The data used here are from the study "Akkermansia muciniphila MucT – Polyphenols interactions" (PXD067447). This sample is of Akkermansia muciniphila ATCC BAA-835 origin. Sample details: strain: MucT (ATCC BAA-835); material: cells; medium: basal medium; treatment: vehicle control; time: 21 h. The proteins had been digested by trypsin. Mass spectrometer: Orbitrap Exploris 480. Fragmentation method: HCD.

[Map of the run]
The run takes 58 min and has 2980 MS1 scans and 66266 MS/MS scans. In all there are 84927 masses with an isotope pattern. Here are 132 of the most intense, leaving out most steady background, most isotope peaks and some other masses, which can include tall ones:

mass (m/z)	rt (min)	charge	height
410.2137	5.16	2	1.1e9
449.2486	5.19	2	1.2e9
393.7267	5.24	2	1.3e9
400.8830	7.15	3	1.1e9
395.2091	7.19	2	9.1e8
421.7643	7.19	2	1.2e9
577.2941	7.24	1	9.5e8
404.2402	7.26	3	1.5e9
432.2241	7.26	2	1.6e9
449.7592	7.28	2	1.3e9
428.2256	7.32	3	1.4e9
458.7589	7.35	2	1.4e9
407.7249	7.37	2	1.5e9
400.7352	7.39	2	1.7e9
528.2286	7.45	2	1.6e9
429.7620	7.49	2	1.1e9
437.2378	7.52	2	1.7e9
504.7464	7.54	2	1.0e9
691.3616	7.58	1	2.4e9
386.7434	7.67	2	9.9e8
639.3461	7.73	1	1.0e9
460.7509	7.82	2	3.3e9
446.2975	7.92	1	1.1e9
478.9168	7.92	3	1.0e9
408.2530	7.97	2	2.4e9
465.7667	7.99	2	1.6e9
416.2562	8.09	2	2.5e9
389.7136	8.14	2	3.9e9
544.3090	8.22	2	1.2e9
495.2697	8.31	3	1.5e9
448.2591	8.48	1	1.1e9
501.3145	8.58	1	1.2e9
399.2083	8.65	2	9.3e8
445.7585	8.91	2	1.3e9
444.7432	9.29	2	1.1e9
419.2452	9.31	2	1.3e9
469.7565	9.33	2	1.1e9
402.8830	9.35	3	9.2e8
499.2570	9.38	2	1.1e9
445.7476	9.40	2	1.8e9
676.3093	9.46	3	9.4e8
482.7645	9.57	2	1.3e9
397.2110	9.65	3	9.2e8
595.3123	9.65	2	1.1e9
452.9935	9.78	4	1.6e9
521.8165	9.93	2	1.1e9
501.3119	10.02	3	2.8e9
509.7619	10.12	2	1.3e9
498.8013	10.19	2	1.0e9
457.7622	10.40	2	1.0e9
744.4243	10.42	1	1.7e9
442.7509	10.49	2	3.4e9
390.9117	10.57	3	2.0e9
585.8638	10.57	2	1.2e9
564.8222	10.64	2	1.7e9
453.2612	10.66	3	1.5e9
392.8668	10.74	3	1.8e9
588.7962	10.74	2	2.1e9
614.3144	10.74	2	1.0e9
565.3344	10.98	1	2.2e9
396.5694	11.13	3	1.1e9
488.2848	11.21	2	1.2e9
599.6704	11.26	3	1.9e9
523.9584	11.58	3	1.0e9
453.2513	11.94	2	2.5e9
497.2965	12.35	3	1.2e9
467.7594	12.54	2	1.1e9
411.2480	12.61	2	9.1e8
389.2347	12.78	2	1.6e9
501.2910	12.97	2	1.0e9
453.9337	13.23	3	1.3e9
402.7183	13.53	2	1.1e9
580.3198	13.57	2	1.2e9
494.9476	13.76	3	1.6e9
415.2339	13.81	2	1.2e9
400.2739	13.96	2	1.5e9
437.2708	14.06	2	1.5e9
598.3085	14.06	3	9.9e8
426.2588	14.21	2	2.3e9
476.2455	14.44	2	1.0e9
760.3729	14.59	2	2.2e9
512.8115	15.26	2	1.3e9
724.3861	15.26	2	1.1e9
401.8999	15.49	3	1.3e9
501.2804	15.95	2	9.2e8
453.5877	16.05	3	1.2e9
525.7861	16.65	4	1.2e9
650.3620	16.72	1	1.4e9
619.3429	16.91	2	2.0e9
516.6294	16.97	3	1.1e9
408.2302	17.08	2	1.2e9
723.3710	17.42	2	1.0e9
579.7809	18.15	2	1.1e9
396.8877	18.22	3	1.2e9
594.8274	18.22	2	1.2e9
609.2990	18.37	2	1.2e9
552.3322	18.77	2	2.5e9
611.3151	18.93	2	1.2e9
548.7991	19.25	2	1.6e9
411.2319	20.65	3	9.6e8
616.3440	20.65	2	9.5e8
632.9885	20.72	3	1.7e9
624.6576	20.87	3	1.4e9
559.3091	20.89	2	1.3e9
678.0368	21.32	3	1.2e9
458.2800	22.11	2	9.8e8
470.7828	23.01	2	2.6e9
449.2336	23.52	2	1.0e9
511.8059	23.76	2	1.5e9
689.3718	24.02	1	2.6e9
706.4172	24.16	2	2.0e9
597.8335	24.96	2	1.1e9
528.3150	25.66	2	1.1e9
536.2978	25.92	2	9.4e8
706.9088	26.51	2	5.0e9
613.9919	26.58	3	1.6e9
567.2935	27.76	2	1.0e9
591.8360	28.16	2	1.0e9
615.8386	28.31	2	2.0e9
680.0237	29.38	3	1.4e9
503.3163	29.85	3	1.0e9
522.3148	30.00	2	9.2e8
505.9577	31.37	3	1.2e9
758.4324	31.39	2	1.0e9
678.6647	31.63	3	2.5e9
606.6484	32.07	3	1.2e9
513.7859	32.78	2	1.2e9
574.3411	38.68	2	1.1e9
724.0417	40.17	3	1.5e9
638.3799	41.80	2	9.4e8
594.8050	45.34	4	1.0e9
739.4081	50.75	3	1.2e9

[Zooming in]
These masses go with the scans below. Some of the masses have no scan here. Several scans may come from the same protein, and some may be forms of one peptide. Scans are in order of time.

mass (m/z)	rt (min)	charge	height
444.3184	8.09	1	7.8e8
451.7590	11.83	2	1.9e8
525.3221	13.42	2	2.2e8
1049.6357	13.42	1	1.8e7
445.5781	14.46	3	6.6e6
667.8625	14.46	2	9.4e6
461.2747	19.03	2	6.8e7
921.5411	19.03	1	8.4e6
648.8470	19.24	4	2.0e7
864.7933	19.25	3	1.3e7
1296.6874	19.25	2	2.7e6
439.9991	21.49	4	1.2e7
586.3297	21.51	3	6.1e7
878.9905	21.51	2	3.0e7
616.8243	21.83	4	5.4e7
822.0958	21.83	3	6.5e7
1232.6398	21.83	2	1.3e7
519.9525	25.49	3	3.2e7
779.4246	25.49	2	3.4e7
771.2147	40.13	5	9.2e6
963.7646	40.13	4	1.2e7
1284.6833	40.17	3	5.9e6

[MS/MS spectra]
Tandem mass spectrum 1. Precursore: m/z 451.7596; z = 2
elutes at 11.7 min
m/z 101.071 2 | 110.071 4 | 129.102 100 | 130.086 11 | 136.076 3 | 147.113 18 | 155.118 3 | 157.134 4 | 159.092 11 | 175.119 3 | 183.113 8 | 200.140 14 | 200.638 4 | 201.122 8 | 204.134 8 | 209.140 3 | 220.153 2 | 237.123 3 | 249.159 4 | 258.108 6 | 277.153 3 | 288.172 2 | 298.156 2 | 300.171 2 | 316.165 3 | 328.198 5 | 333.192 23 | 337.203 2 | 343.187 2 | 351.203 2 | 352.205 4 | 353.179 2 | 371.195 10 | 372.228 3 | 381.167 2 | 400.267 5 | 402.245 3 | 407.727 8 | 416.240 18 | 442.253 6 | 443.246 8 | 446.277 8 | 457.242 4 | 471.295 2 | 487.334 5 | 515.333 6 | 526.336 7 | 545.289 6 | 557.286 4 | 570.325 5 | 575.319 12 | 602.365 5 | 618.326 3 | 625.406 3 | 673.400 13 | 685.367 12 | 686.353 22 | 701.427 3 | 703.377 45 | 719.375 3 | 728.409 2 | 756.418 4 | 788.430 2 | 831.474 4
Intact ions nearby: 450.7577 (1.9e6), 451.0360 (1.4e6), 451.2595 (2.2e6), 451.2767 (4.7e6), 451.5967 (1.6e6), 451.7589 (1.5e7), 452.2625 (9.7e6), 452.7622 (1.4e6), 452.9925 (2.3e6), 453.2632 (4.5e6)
Interpreted peaks: 101.07 Imm-Q, 129.10 y1-H2O, 130.09 y1-NH3, 147.11 y1, 159.09 Imm-W, 183.11 b2-NH3, 200.14 b2, 258.11 internal QE, 277.15 b5-NH3^2+, 300.17 internal IW, 316.17 y2-NH3, 328.20 b3, 333.19 y2, 343.19 y5-H2O^2+, 353.18 internal QEI-H2O, 371.20 internal QEI, 407.73 y6-NH3^2+, 416.24 y6^2+, 443.25 prec-NH3^2+, 446.28 y3, 457.24 b4, 570.33 b5, 575.32 y4, 685.37 y5-H2O, 686.35 y5-NH3, 703.38 y5, 831.47 y6
Match: AKQEIWK - tentative; alternatively AKQELWK - tentative
From: Uncharacterized protein (Amuc_1099, B2UR40)

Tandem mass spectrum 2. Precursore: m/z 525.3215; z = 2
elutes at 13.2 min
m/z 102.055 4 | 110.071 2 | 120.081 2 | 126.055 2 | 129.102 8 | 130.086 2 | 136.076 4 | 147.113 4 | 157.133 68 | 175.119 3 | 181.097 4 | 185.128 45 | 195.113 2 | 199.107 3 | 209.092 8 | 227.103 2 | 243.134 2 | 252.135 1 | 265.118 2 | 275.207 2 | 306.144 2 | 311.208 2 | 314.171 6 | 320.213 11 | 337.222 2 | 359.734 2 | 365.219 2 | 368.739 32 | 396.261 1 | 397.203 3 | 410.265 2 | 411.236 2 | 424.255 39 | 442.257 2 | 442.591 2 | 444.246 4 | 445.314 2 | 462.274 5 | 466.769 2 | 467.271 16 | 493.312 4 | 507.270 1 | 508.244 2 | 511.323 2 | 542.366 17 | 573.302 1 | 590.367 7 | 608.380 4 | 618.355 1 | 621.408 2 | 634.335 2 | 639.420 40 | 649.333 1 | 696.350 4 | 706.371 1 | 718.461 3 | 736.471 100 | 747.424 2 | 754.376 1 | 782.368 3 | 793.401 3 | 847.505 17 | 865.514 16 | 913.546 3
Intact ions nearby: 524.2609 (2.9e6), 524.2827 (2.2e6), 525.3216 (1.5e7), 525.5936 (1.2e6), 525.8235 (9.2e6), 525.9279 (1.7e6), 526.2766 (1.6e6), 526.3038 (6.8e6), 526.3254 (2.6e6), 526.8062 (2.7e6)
Interpreted peaks: 102.06 Imm-E, 129.10 y1-H2O, 130.09 y1-NH3, 147.11 y1, 157.13 a2, 185.13 b2, 195.11 internal PP, 199.11 internal EP-CO, 209.09 internal EP-H2O, 227.10 internal EP, 243.13 internal IE, 252.14 internal PPG, 275.21 y2, 314.17 b3, 320.21 y6^2+, 365.22 internal PPGI, 368.74 y7^2+, 396.26 internal PGIK, 424.26 y8-H2O^2+, 445.31 y4, 462.27 internal PPPGI, 493.31 internal PPGIK, 542.37 y5, 590.37 internal PPPGIK, 639.42 y6, 736.47 y7, 847.51 y8-H2O, 865.51 y8
Match: AIEPPPGIKK - firm
From: Uncharacterized protein (Amuc_1099, B2UR40)

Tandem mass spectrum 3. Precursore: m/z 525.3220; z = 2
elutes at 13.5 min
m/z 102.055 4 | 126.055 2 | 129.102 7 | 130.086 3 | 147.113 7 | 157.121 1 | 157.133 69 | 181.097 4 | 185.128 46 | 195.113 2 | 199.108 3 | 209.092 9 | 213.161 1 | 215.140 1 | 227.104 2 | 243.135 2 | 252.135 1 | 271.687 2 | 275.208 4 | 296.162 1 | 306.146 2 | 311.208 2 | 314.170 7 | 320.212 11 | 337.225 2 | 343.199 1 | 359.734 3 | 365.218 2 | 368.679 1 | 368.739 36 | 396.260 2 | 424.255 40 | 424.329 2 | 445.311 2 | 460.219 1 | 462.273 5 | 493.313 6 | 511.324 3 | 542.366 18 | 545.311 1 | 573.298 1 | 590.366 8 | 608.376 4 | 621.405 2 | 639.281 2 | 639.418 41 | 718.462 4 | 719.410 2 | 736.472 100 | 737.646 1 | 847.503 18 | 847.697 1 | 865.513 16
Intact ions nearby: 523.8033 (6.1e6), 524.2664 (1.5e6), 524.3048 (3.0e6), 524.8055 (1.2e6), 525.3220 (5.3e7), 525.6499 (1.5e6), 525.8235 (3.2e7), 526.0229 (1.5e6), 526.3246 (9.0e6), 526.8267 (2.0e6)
The same precursor as scan 2 and at about the same time. Shared peaks include scan 2's y2, y4, y5, y6, y6^2+, y7, y7^2+ and y8.
Interpreted peaks: 102.06 Imm-E, 129.10 y1-H2O, 130.09 y1-NH3, 147.11 y1, 157.13 a2, 185.13 b2, 195.11 internal PP, 199.11 internal EP-CO, 209.09 internal EP-H2O, 215.14 internal IE-CO, 227.10 internal EP, 243.14 internal IE, 252.14 internal PPG, 271.69 y5^2+, 275.21 y2, 296.16 b3-H2O, 314.17 b3, 320.21 y6^2+, 365.22 internal PPGI, 368.74 y7^2+, 396.26 internal PGIK, 424.26 y8-H2O^2+, 445.31 y4, 462.27 internal PPPGI, 493.31 internal PPGIK, 542.37 y5, 590.37 internal PPPGIK, 639.42 y6, 736.47 y7, 847.50 y8-H2O, 865.51 y8
Match: AIEPPPGIKK - firm
From: Uncharacterized protein (Amuc_1099, B2UR40)

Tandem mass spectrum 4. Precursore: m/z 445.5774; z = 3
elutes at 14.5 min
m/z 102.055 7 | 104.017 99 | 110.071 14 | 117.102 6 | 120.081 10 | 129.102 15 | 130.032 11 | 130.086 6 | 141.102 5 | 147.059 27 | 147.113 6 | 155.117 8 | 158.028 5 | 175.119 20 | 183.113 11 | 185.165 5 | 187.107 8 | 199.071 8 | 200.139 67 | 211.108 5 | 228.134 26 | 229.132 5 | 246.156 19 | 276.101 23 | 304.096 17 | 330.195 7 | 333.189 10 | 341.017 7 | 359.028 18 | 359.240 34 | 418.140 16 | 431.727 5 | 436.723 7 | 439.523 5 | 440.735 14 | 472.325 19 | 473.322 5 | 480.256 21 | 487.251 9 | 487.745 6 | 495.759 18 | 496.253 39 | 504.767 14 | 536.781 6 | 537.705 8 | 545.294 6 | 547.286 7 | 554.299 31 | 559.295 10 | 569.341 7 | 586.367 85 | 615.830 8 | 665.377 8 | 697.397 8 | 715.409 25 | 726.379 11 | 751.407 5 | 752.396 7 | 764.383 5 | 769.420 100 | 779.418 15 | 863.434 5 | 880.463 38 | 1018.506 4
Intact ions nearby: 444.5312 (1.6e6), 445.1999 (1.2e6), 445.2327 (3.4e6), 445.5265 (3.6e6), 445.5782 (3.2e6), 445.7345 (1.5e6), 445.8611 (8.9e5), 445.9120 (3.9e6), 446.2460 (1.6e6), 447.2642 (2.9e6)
Interpreted peaks: 120.08 Imm-F, 175.12 y1, 200.14 a2, 211.11 b2-NH3, 228.13 b2, 333.19 y3, 431.73 y8-H2O^2+, 440.74 y8^2+, 480.26 y4, 495.76 y9-H2O^2+, 496.25 y9-NH3^2+, 504.77 y9^2+, 545.29 y10-H2O^2+, 554.30 y10^2+, 665.38 y6, 779.42 y7, 863.43 y8-NH3, 880.46 y8
Match: NIVQTNGKFGTR - firm
From: Uncharacterized protein (Amuc_1099, B2UR40)

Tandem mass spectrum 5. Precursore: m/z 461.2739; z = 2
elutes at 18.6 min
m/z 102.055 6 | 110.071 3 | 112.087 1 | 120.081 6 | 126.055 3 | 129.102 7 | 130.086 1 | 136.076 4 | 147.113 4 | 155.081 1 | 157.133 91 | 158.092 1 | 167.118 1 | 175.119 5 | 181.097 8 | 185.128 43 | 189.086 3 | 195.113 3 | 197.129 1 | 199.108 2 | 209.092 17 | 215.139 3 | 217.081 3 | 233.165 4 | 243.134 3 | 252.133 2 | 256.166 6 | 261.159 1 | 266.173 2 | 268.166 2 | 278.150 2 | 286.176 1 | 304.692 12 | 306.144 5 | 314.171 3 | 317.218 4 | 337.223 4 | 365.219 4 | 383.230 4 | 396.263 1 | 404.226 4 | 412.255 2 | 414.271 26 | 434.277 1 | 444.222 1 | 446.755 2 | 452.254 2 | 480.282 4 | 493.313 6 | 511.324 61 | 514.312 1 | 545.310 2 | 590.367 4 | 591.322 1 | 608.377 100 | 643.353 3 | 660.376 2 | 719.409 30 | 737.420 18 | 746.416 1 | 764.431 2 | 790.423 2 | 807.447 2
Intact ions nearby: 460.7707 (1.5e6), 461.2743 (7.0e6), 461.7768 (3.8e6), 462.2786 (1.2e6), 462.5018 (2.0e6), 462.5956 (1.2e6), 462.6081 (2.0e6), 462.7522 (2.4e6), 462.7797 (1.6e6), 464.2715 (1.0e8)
Relative to scan 2, this peptide measures about 128.10 Da lighter. Recurring here: that scan's b2, b3 and y1. Moved by the same mass, divided by the ion's charge: that scan's y4 to 317.22 (y3 here), y5 to 414.27 (y4 here), y6 to 511.32 (y5 here), y6^2+ to 256.17 (y5^2+ here), y7 to 608.38 (y6 here).
Interpreted peaks: 102.06 Imm-E, 129.10 y1-H2O, 130.09 y1-NH3, 147.11 y1, 155.08 internal PG, 157.13 a2, 167.12 b2-H2O, 185.13 b2, 195.11 internal PP, 215.14 internal IE-CO, 243.13 internal IE, 252.13 internal PPG, 256.17 y5^2+, 268.17 internal PGI, 286.18 a3, 304.69 y6^2+, 314.17 b3, 317.22 y3, 365.22 internal PPGI, 396.26 y4-H2O, 414.27 y4, 511.32 y5, 608.38 y6, 719.41 y7-H2O, 737.42 y7
Match: AIEPPPGIK - firm
From: Uncharacterized protein (Amuc_1099, B2UR40)

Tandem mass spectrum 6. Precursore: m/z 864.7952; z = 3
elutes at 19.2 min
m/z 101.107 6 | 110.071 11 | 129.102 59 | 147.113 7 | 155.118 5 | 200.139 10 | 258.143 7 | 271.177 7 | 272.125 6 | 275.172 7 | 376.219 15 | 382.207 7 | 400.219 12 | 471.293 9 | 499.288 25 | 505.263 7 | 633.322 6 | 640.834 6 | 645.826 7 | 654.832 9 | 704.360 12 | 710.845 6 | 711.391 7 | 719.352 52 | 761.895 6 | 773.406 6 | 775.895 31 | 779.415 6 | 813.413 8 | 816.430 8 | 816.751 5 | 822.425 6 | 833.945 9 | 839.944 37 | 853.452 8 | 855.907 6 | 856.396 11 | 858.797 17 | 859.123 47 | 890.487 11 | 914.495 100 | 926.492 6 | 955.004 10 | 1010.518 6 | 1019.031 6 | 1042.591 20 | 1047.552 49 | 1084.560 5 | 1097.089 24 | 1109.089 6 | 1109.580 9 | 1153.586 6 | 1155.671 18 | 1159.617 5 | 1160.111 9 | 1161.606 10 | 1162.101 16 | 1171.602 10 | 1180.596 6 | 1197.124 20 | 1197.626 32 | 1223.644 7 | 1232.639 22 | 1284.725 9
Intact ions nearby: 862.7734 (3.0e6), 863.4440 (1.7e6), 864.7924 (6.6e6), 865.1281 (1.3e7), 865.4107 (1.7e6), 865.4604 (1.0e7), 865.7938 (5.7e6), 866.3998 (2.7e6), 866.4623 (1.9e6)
Interpreted peaks: 101.11 a1, 110.07 Imm-H, 129.10 y1-H2O, 147.11 y1, 200.14 b2, 258.14 y2-NH3, 271.18 b3, 272.13 internal AAE, 275.17 y2, 376.22 y3, 382.21 b4-H2O, 400.22 b4, 471.29 a5, 499.29 b5, 505.26 y4, 633.32 y5, 645.83 b13-H2O^2+, 654.83 b13^2+, 704.36 y6, 710.85 b14-NH3^2+, 711.39 y12^2+, 719.35 b14^2+, 775.90 b15^2+, 813.41 b8, 833.95 y15^2+, 839.94 b16^2+, 858.80 prec-H2O^3+, 859.12 prec-NH3^3+, 890.49 y16^2+, 914.50 y8, 926.49 b9, 955.00 y17^2+, 1010.52 y18-NH3^2+, 1019.03 y18^2+, 1042.59 y9, 1047.55 y19^2+, 1084.56 b11, 1097.09 y20^2+, 1109.09 b21^2+, 1153.59 b12-H2O, 1155.67 y10, 1159.62 b22^2+, 1160.11 b22^2+ M+1, 1161.61 y21^2+, 1162.10 y21^2+ M+1, 1171.60 b12, 1197.12 y22^2+, 1197.63 y22^2+ M+1, 1223.64 b23^2+, 1232.64 y23^2+, 1284.73 y11
Match: KAAEVGQELSASHELKPIAQETQK - firm
From: Uncharacterized protein (Amuc_1099, B2UR40)

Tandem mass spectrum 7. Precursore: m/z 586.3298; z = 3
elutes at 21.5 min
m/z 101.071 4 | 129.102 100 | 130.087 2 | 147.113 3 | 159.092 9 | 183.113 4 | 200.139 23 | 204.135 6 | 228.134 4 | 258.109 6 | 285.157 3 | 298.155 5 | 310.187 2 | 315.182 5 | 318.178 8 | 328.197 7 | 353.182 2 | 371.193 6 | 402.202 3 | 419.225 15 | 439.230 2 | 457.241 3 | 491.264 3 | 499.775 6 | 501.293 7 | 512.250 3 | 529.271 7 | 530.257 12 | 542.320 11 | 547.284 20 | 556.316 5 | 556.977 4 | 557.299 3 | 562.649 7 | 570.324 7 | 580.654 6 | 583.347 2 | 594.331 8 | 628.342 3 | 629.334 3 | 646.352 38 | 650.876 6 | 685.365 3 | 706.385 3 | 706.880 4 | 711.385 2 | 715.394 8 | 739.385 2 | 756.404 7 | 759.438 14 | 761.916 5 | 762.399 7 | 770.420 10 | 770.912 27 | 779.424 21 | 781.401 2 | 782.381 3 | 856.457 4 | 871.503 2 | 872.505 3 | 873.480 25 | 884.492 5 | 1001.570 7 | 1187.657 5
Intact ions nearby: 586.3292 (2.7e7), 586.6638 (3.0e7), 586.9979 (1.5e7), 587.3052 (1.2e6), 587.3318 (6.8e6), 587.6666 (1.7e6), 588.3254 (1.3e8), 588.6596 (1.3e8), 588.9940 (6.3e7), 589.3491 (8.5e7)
Interpreted peaks: 101.07 Imm-Q, 129.10 y1-H2O, 130.09 y1-NH3, 147.11 y1, 159.09 Imm-W, 183.11 b2-NH3, 200.14 b2, 204.14 y2, 228.13 internal NI, 258.11 internal QE, 310.19 b3-H2O, 315.18 internal WK, 318.18 y3, 328.20 b3, 353.18 internal QEI-H2O, 371.19 internal QEI, 402.20 y4-NH3, 419.23 y4, 439.23 b4-H2O, 457.24 b4, 491.26 b8-NH3^2+, 499.78 b8^2+, 501.29 y9^2+, 529.27 y5-H2O, 530.26 y5-NH3, 547.28 y5, 556.32 b9^2+, 562.65 y14^3+, 570.32 b5, 580.65 prec-NH3^3+, 594.33 y10^2+, 628.34 y6-H2O, 646.35 y6, 650.88 y11^2+, 706.39 y12-H2O^2+, 706.88 y12-NH3^2+, 715.39 y12^2+, 739.39 b6-NH3, 756.40 b6, 759.44 y7, 770.42 y13-H2O^2+, 770.91 y13-NH3^2+, 779.42 y13^2+, 856.46 y8-NH3, 873.48 y8, 884.49 b7, 1001.57 y9, 1187.66 y10
Match: AKQEIWKNIVQTNGK - firm
From: Uncharacterized protein (Amuc_1099, B2UR40)

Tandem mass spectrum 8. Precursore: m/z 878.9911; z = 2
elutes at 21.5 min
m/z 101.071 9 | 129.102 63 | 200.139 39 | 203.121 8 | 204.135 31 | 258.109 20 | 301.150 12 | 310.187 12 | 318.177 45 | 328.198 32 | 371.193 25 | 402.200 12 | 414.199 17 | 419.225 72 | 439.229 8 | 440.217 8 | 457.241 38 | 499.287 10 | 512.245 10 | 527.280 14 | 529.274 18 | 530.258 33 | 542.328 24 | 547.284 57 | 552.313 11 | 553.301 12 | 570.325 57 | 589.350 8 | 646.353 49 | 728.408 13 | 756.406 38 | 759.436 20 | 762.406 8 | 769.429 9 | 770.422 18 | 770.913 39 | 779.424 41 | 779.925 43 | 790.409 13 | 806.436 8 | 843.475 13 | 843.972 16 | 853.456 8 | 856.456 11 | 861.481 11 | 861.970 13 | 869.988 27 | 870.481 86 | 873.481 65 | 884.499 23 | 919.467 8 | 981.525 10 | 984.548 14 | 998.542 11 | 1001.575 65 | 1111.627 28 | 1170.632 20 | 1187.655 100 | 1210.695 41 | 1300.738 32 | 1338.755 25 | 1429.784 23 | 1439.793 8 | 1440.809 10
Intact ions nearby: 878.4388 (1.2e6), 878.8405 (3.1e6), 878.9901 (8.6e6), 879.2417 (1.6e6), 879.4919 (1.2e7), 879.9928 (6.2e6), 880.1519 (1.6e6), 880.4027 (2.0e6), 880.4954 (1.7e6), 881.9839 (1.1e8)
Same neutral mass as scan 7, at another charge and at about the same time. Shared peaks include that scan's y4, y5, y6, y7, y8, y9, y10 and y13^2+.
Interpreted peaks: 101.07 Imm-Q, 129.10 y1-H2O, 200.14 b2, 204.14 y2, 258.11 internal QE, 301.15 y3-NH3, 310.19 b3-H2O, 318.18 y3, 328.20 b3, 371.19 internal QEI, 402.20 y4-NH3, 419.23 y4, 439.23 b4-H2O, 440.22 b4-NH3, 457.24 b4, 499.29 internal KQEI, 529.27 y5-H2O, 530.26 y5-NH3, 542.33 a5, 547.28 y5, 552.31 b5-H2O, 553.30 b5-NH3, 570.33 b5, 646.35 y6, 728.41 a6, 756.41 b6, 759.44 y7, 770.42 y13-H2O^2+, 770.91 y13-NH3^2+, 779.42 y13^2+, 779.93 y13^2+ M+1, 843.48 y14^2+, 843.97 y14^2+ M+1, 856.46 y8-NH3, 869.99 prec-H2O^2+, 870.48 prec-NH3^2+, 873.48 y8, 884.50 b7, 981.53 b8-NH3, 984.55 y9-NH3, 998.54 b8, 1001.58 y9, 1111.63 b9, 1170.63 y10-NH3, 1187.66 y10, 1210.70 b10, 1300.74 y11, 1338.76 b11, 1429.78 y12, 1439.79 b12, 1440.81 b12 M+1
Match: AKQEIWKNIVQTNGK - firm
From: Uncharacterized protein (Amuc_1099, B2UR40)

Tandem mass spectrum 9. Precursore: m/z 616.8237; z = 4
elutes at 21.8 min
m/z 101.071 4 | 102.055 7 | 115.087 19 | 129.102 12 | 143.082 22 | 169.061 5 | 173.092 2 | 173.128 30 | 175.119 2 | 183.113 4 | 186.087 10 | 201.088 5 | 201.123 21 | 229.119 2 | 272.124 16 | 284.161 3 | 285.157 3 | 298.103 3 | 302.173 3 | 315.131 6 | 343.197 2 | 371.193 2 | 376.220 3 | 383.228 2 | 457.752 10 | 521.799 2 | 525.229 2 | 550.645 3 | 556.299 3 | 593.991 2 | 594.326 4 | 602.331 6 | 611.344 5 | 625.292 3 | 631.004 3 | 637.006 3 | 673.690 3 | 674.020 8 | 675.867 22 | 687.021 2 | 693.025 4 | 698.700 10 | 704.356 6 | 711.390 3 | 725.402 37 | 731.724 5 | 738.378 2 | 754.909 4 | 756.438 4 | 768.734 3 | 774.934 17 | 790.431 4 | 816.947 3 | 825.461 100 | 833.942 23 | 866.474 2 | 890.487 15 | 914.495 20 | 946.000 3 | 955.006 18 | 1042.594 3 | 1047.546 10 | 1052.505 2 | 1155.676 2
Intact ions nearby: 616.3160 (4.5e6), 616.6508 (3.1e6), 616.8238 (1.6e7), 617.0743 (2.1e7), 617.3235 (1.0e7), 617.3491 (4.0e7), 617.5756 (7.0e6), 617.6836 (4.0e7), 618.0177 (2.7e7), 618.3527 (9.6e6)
Against scan 6, this peptide measures about 128.10 Da lighter. Recurring here: that scan's y8, y9, y10, y12^2+, y15^2+, y16^2+, y17^2+ and y19^2+. Shifted by that mass: that scan's b3 to 143.08 (b2 here), b4 to 272.12 (b3 here), b5 to 371.19 (b4 here).
Interpreted peaks: 101.07 Imm-Q, 102.06 Imm-E, 115.09 a2, 129.10 y1-H2O, 143.08 b2, 272.12 b3, 285.16 internal VGQ, 315.13 internal GQE, 343.20 a4, 371.19 b4, 376.22 y3, 457.75 y8^2+, 521.80 y9^2+, 556.30 y15^3+, 593.99 y16^3+, 594.33 y16^3+ M+1, 637.01 y17^3+, 698.70 y19^3+, 704.36 y6, 711.39 y12^2+, 731.72 y20^3+, 754.91 y13^2+, 790.43 y14^2+, 833.94 y15^2+, 890.49 y16^2+, 914.50 y8, 946.00 y17-H2O^2+, 955.01 y17^2+, 1042.59 y9, 1047.55 y19^2+, 1155.68 y10
Match: AAEVGQELSASHELKPIAQETQK - firm
From: Uncharacterized protein (Amuc_1099, B2UR40)

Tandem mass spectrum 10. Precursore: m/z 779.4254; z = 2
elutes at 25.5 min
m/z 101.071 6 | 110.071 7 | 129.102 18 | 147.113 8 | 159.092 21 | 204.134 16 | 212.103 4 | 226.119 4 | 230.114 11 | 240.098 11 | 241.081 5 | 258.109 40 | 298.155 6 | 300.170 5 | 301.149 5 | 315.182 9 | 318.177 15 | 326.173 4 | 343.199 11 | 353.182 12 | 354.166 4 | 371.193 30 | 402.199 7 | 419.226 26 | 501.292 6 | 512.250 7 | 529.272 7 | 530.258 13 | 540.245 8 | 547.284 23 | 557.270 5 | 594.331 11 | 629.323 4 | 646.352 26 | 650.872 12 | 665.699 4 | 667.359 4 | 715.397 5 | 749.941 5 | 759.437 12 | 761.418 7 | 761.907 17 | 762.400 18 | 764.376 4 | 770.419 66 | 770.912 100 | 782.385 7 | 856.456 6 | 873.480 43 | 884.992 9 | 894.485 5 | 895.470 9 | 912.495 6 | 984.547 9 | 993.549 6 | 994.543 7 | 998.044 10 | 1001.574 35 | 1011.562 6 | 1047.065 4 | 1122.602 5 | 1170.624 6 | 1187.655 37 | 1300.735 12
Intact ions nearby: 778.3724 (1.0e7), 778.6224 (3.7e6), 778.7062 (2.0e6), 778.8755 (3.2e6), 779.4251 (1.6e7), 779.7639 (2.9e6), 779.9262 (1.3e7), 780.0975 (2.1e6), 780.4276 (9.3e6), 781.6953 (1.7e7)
Against scan 7, this peptide measures about 199.13 Da lighter. Recurring here: that scan's y7, y8, y9, y9^2+, y10, y10^2+, y11^2+ and y12^2+. Moved by the same mass: scan 7's b4 to 258.11 (b2 here), b5 to 371.19 (b3 here), b6 to 557.27 (b4 here).
Interpreted peaks: 101.07 a1, 129.10 y1-H2O, 147.11 y1, 159.09 Imm-W, 204.13 y2, 230.11 a2, 240.10 b2-H2O, 241.08 b2-NH3, 258.11 b2, 300.17 internal IW, 301.15 y3-NH3, 315.18 internal WK, 318.18 y3, 343.20 a3, 353.18 b3-H2O, 354.17 b3-NH3, 371.19 b3, 402.20 y4-NH3, 419.23 y4, 501.29 y9^2+, 529.27 y5-H2O, 530.26 y5-NH3, 540.25 b4-NH3, 547.28 y5, 557.27 b4, 594.33 y10^2+, 629.32 y6-NH3, 646.35 y6, 650.87 y11^2+, 667.36 b5-H2O, 715.40 y12^2+, 759.44 y7, 770.42 prec-H2O^2+, 770.91 prec-NH3^2+, 782.39 b6-NH3, 856.46 y8-NH3, 873.48 y8, 894.49 b7-H2O, 895.47 b7-NH3, 912.50 b7, 984.55 y9-NH3, 993.55 b8-H2O, 994.54 b8-NH3, 1001.57 y9, 1011.56 b8, 1122.60 b9-NH3, 1170.62 y10-NH3, 1187.66 y10, 1300.74 y11
Match: QEIWKNIVQTNGK - firm
From: Uncharacterized protein (Amuc_1099, B2UR40)

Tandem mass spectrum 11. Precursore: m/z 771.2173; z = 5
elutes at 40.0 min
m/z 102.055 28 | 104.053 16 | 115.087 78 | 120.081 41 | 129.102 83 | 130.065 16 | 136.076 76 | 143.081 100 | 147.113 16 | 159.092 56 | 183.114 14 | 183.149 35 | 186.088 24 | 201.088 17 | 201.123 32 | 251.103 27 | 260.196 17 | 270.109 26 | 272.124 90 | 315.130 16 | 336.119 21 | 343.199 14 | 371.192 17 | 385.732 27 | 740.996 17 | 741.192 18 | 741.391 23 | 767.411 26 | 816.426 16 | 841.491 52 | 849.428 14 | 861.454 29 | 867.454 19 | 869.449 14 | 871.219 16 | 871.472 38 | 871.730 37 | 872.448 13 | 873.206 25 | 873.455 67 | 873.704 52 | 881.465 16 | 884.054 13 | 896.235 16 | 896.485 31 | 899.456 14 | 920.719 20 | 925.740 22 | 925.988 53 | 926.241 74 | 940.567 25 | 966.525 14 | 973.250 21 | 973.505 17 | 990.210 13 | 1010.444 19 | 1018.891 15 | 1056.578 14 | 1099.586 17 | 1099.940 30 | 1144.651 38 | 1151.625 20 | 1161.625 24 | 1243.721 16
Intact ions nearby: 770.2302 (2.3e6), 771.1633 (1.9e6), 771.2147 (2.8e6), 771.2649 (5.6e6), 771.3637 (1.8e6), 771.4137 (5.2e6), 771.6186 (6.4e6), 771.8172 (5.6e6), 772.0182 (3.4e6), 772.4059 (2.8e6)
Compared with scan 9, this peptide measures about 1387.78 Da heavier. Shared peaks include that scan's b2, b3 and b4. Shifted by that mass, divided by the ion's charge: that scan's y8^2+ to 1151.63 (y20^2+ here), y15^3+ to 1018.89 (y27^3+ here), y16^3+ to 1056.58 (y28^3+ here), y17^3+ to 1099.59 (y29^3+ here).
Interpreted peaks: 102.06 Imm-E, 115.09 a2, 120.08 Imm-F, 129.10 y1-H2O, 136.08 Imm-Y, 143.08 b2, 147.11 y1, 159.09 Imm-W, 260.20 y2, 272.12 b3, 315.13 internal GQE, 343.20 a4, 371.19 b4, 385.73 y6^2+, 841.49 y7, 872.45 b17-NH3^2+, 940.57 y8, 1018.89 y27^3+, 1056.58 y28^3+, 1099.59 y29^3+, 1144.65 y10, 1151.63 y20^2+, 1243.72 y11
Match: AAEVGQELSASHELKPIAQETQKYVGFVAPNLWIK - good
From: Uncharacterized protein (Amuc_1099, B2UR40)

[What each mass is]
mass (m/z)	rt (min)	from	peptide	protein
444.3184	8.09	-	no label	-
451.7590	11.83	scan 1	AKQEIWK (I or L uncertain)	Uncharacterized protein (B2UR40)
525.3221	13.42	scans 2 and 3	AIEPPPGIKK	Uncharacterized protein (B2UR40)
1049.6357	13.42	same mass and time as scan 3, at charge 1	AIEPPPGIKK	Uncharacterized protein (B2UR40)
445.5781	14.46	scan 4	NIVQTNGKFGTR	Uncharacterized protein (B2UR40)
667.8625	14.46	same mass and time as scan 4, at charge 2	NIVQTNGKFGTR	Uncharacterized protein (B2UR40)
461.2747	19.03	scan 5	AIEPPPGIK	Uncharacterized protein (B2UR40)
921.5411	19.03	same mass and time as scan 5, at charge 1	AIEPPPGIK	Uncharacterized protein (B2UR40)
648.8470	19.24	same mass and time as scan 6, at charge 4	KAAEVGQELSASHELKPIAQETQK	Uncharacterized protein (B2UR40)
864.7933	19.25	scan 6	KAAEVGQELSASHELKPIAQETQK	Uncharacterized protein (B2UR40)
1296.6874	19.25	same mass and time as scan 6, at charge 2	KAAEVGQELSASHELKPIAQETQK	Uncharacterized protein (B2UR40)
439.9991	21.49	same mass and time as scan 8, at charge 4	AKQEIWKNIVQTNGK	Uncharacterized protein (B2UR40)
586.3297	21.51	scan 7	AKQEIWKNIVQTNGK	Uncharacterized protein (B2UR40)
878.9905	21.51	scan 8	AKQEIWKNIVQTNGK	Uncharacterized protein (B2UR40)
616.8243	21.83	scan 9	AAEVGQELSASHELKPIAQETQK	Uncharacterized protein (B2UR40)
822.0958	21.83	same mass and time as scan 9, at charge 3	AAEVGQELSASHELKPIAQETQK	Uncharacterized protein (B2UR40)
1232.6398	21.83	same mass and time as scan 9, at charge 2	AAEVGQELSASHELKPIAQETQK	Uncharacterized protein (B2UR40)
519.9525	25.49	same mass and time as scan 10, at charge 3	QEIWKNIVQTNGK	Uncharacterized protein (B2UR40)
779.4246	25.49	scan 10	QEIWKNIVQTNGK	Uncharacterized protein (B2UR40)
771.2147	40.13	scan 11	AAEVGQELSASHELKPIAQETQKYVGFVAPNLWIK	Uncharacterized protein (B2UR40)
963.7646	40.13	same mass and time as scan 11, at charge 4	AAEVGQELSASHELKPIAQETQKYVGFVAPNLWIK	Uncharacterized protein (B2UR40)
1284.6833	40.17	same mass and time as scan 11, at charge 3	AAEVGQELSASHELKPIAQETQKYVGFVAPNLWIK	Uncharacterized protein (B2UR40)

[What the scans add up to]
- Scans 1, 2, 3, 4, 5, 6, 7, 8, 9, 10 and 11: 9 peptides of Uncharacterized protein (Amuc_1099, B2UR40). These scans cover residues 47-91 and 194-212 of its 337 residues.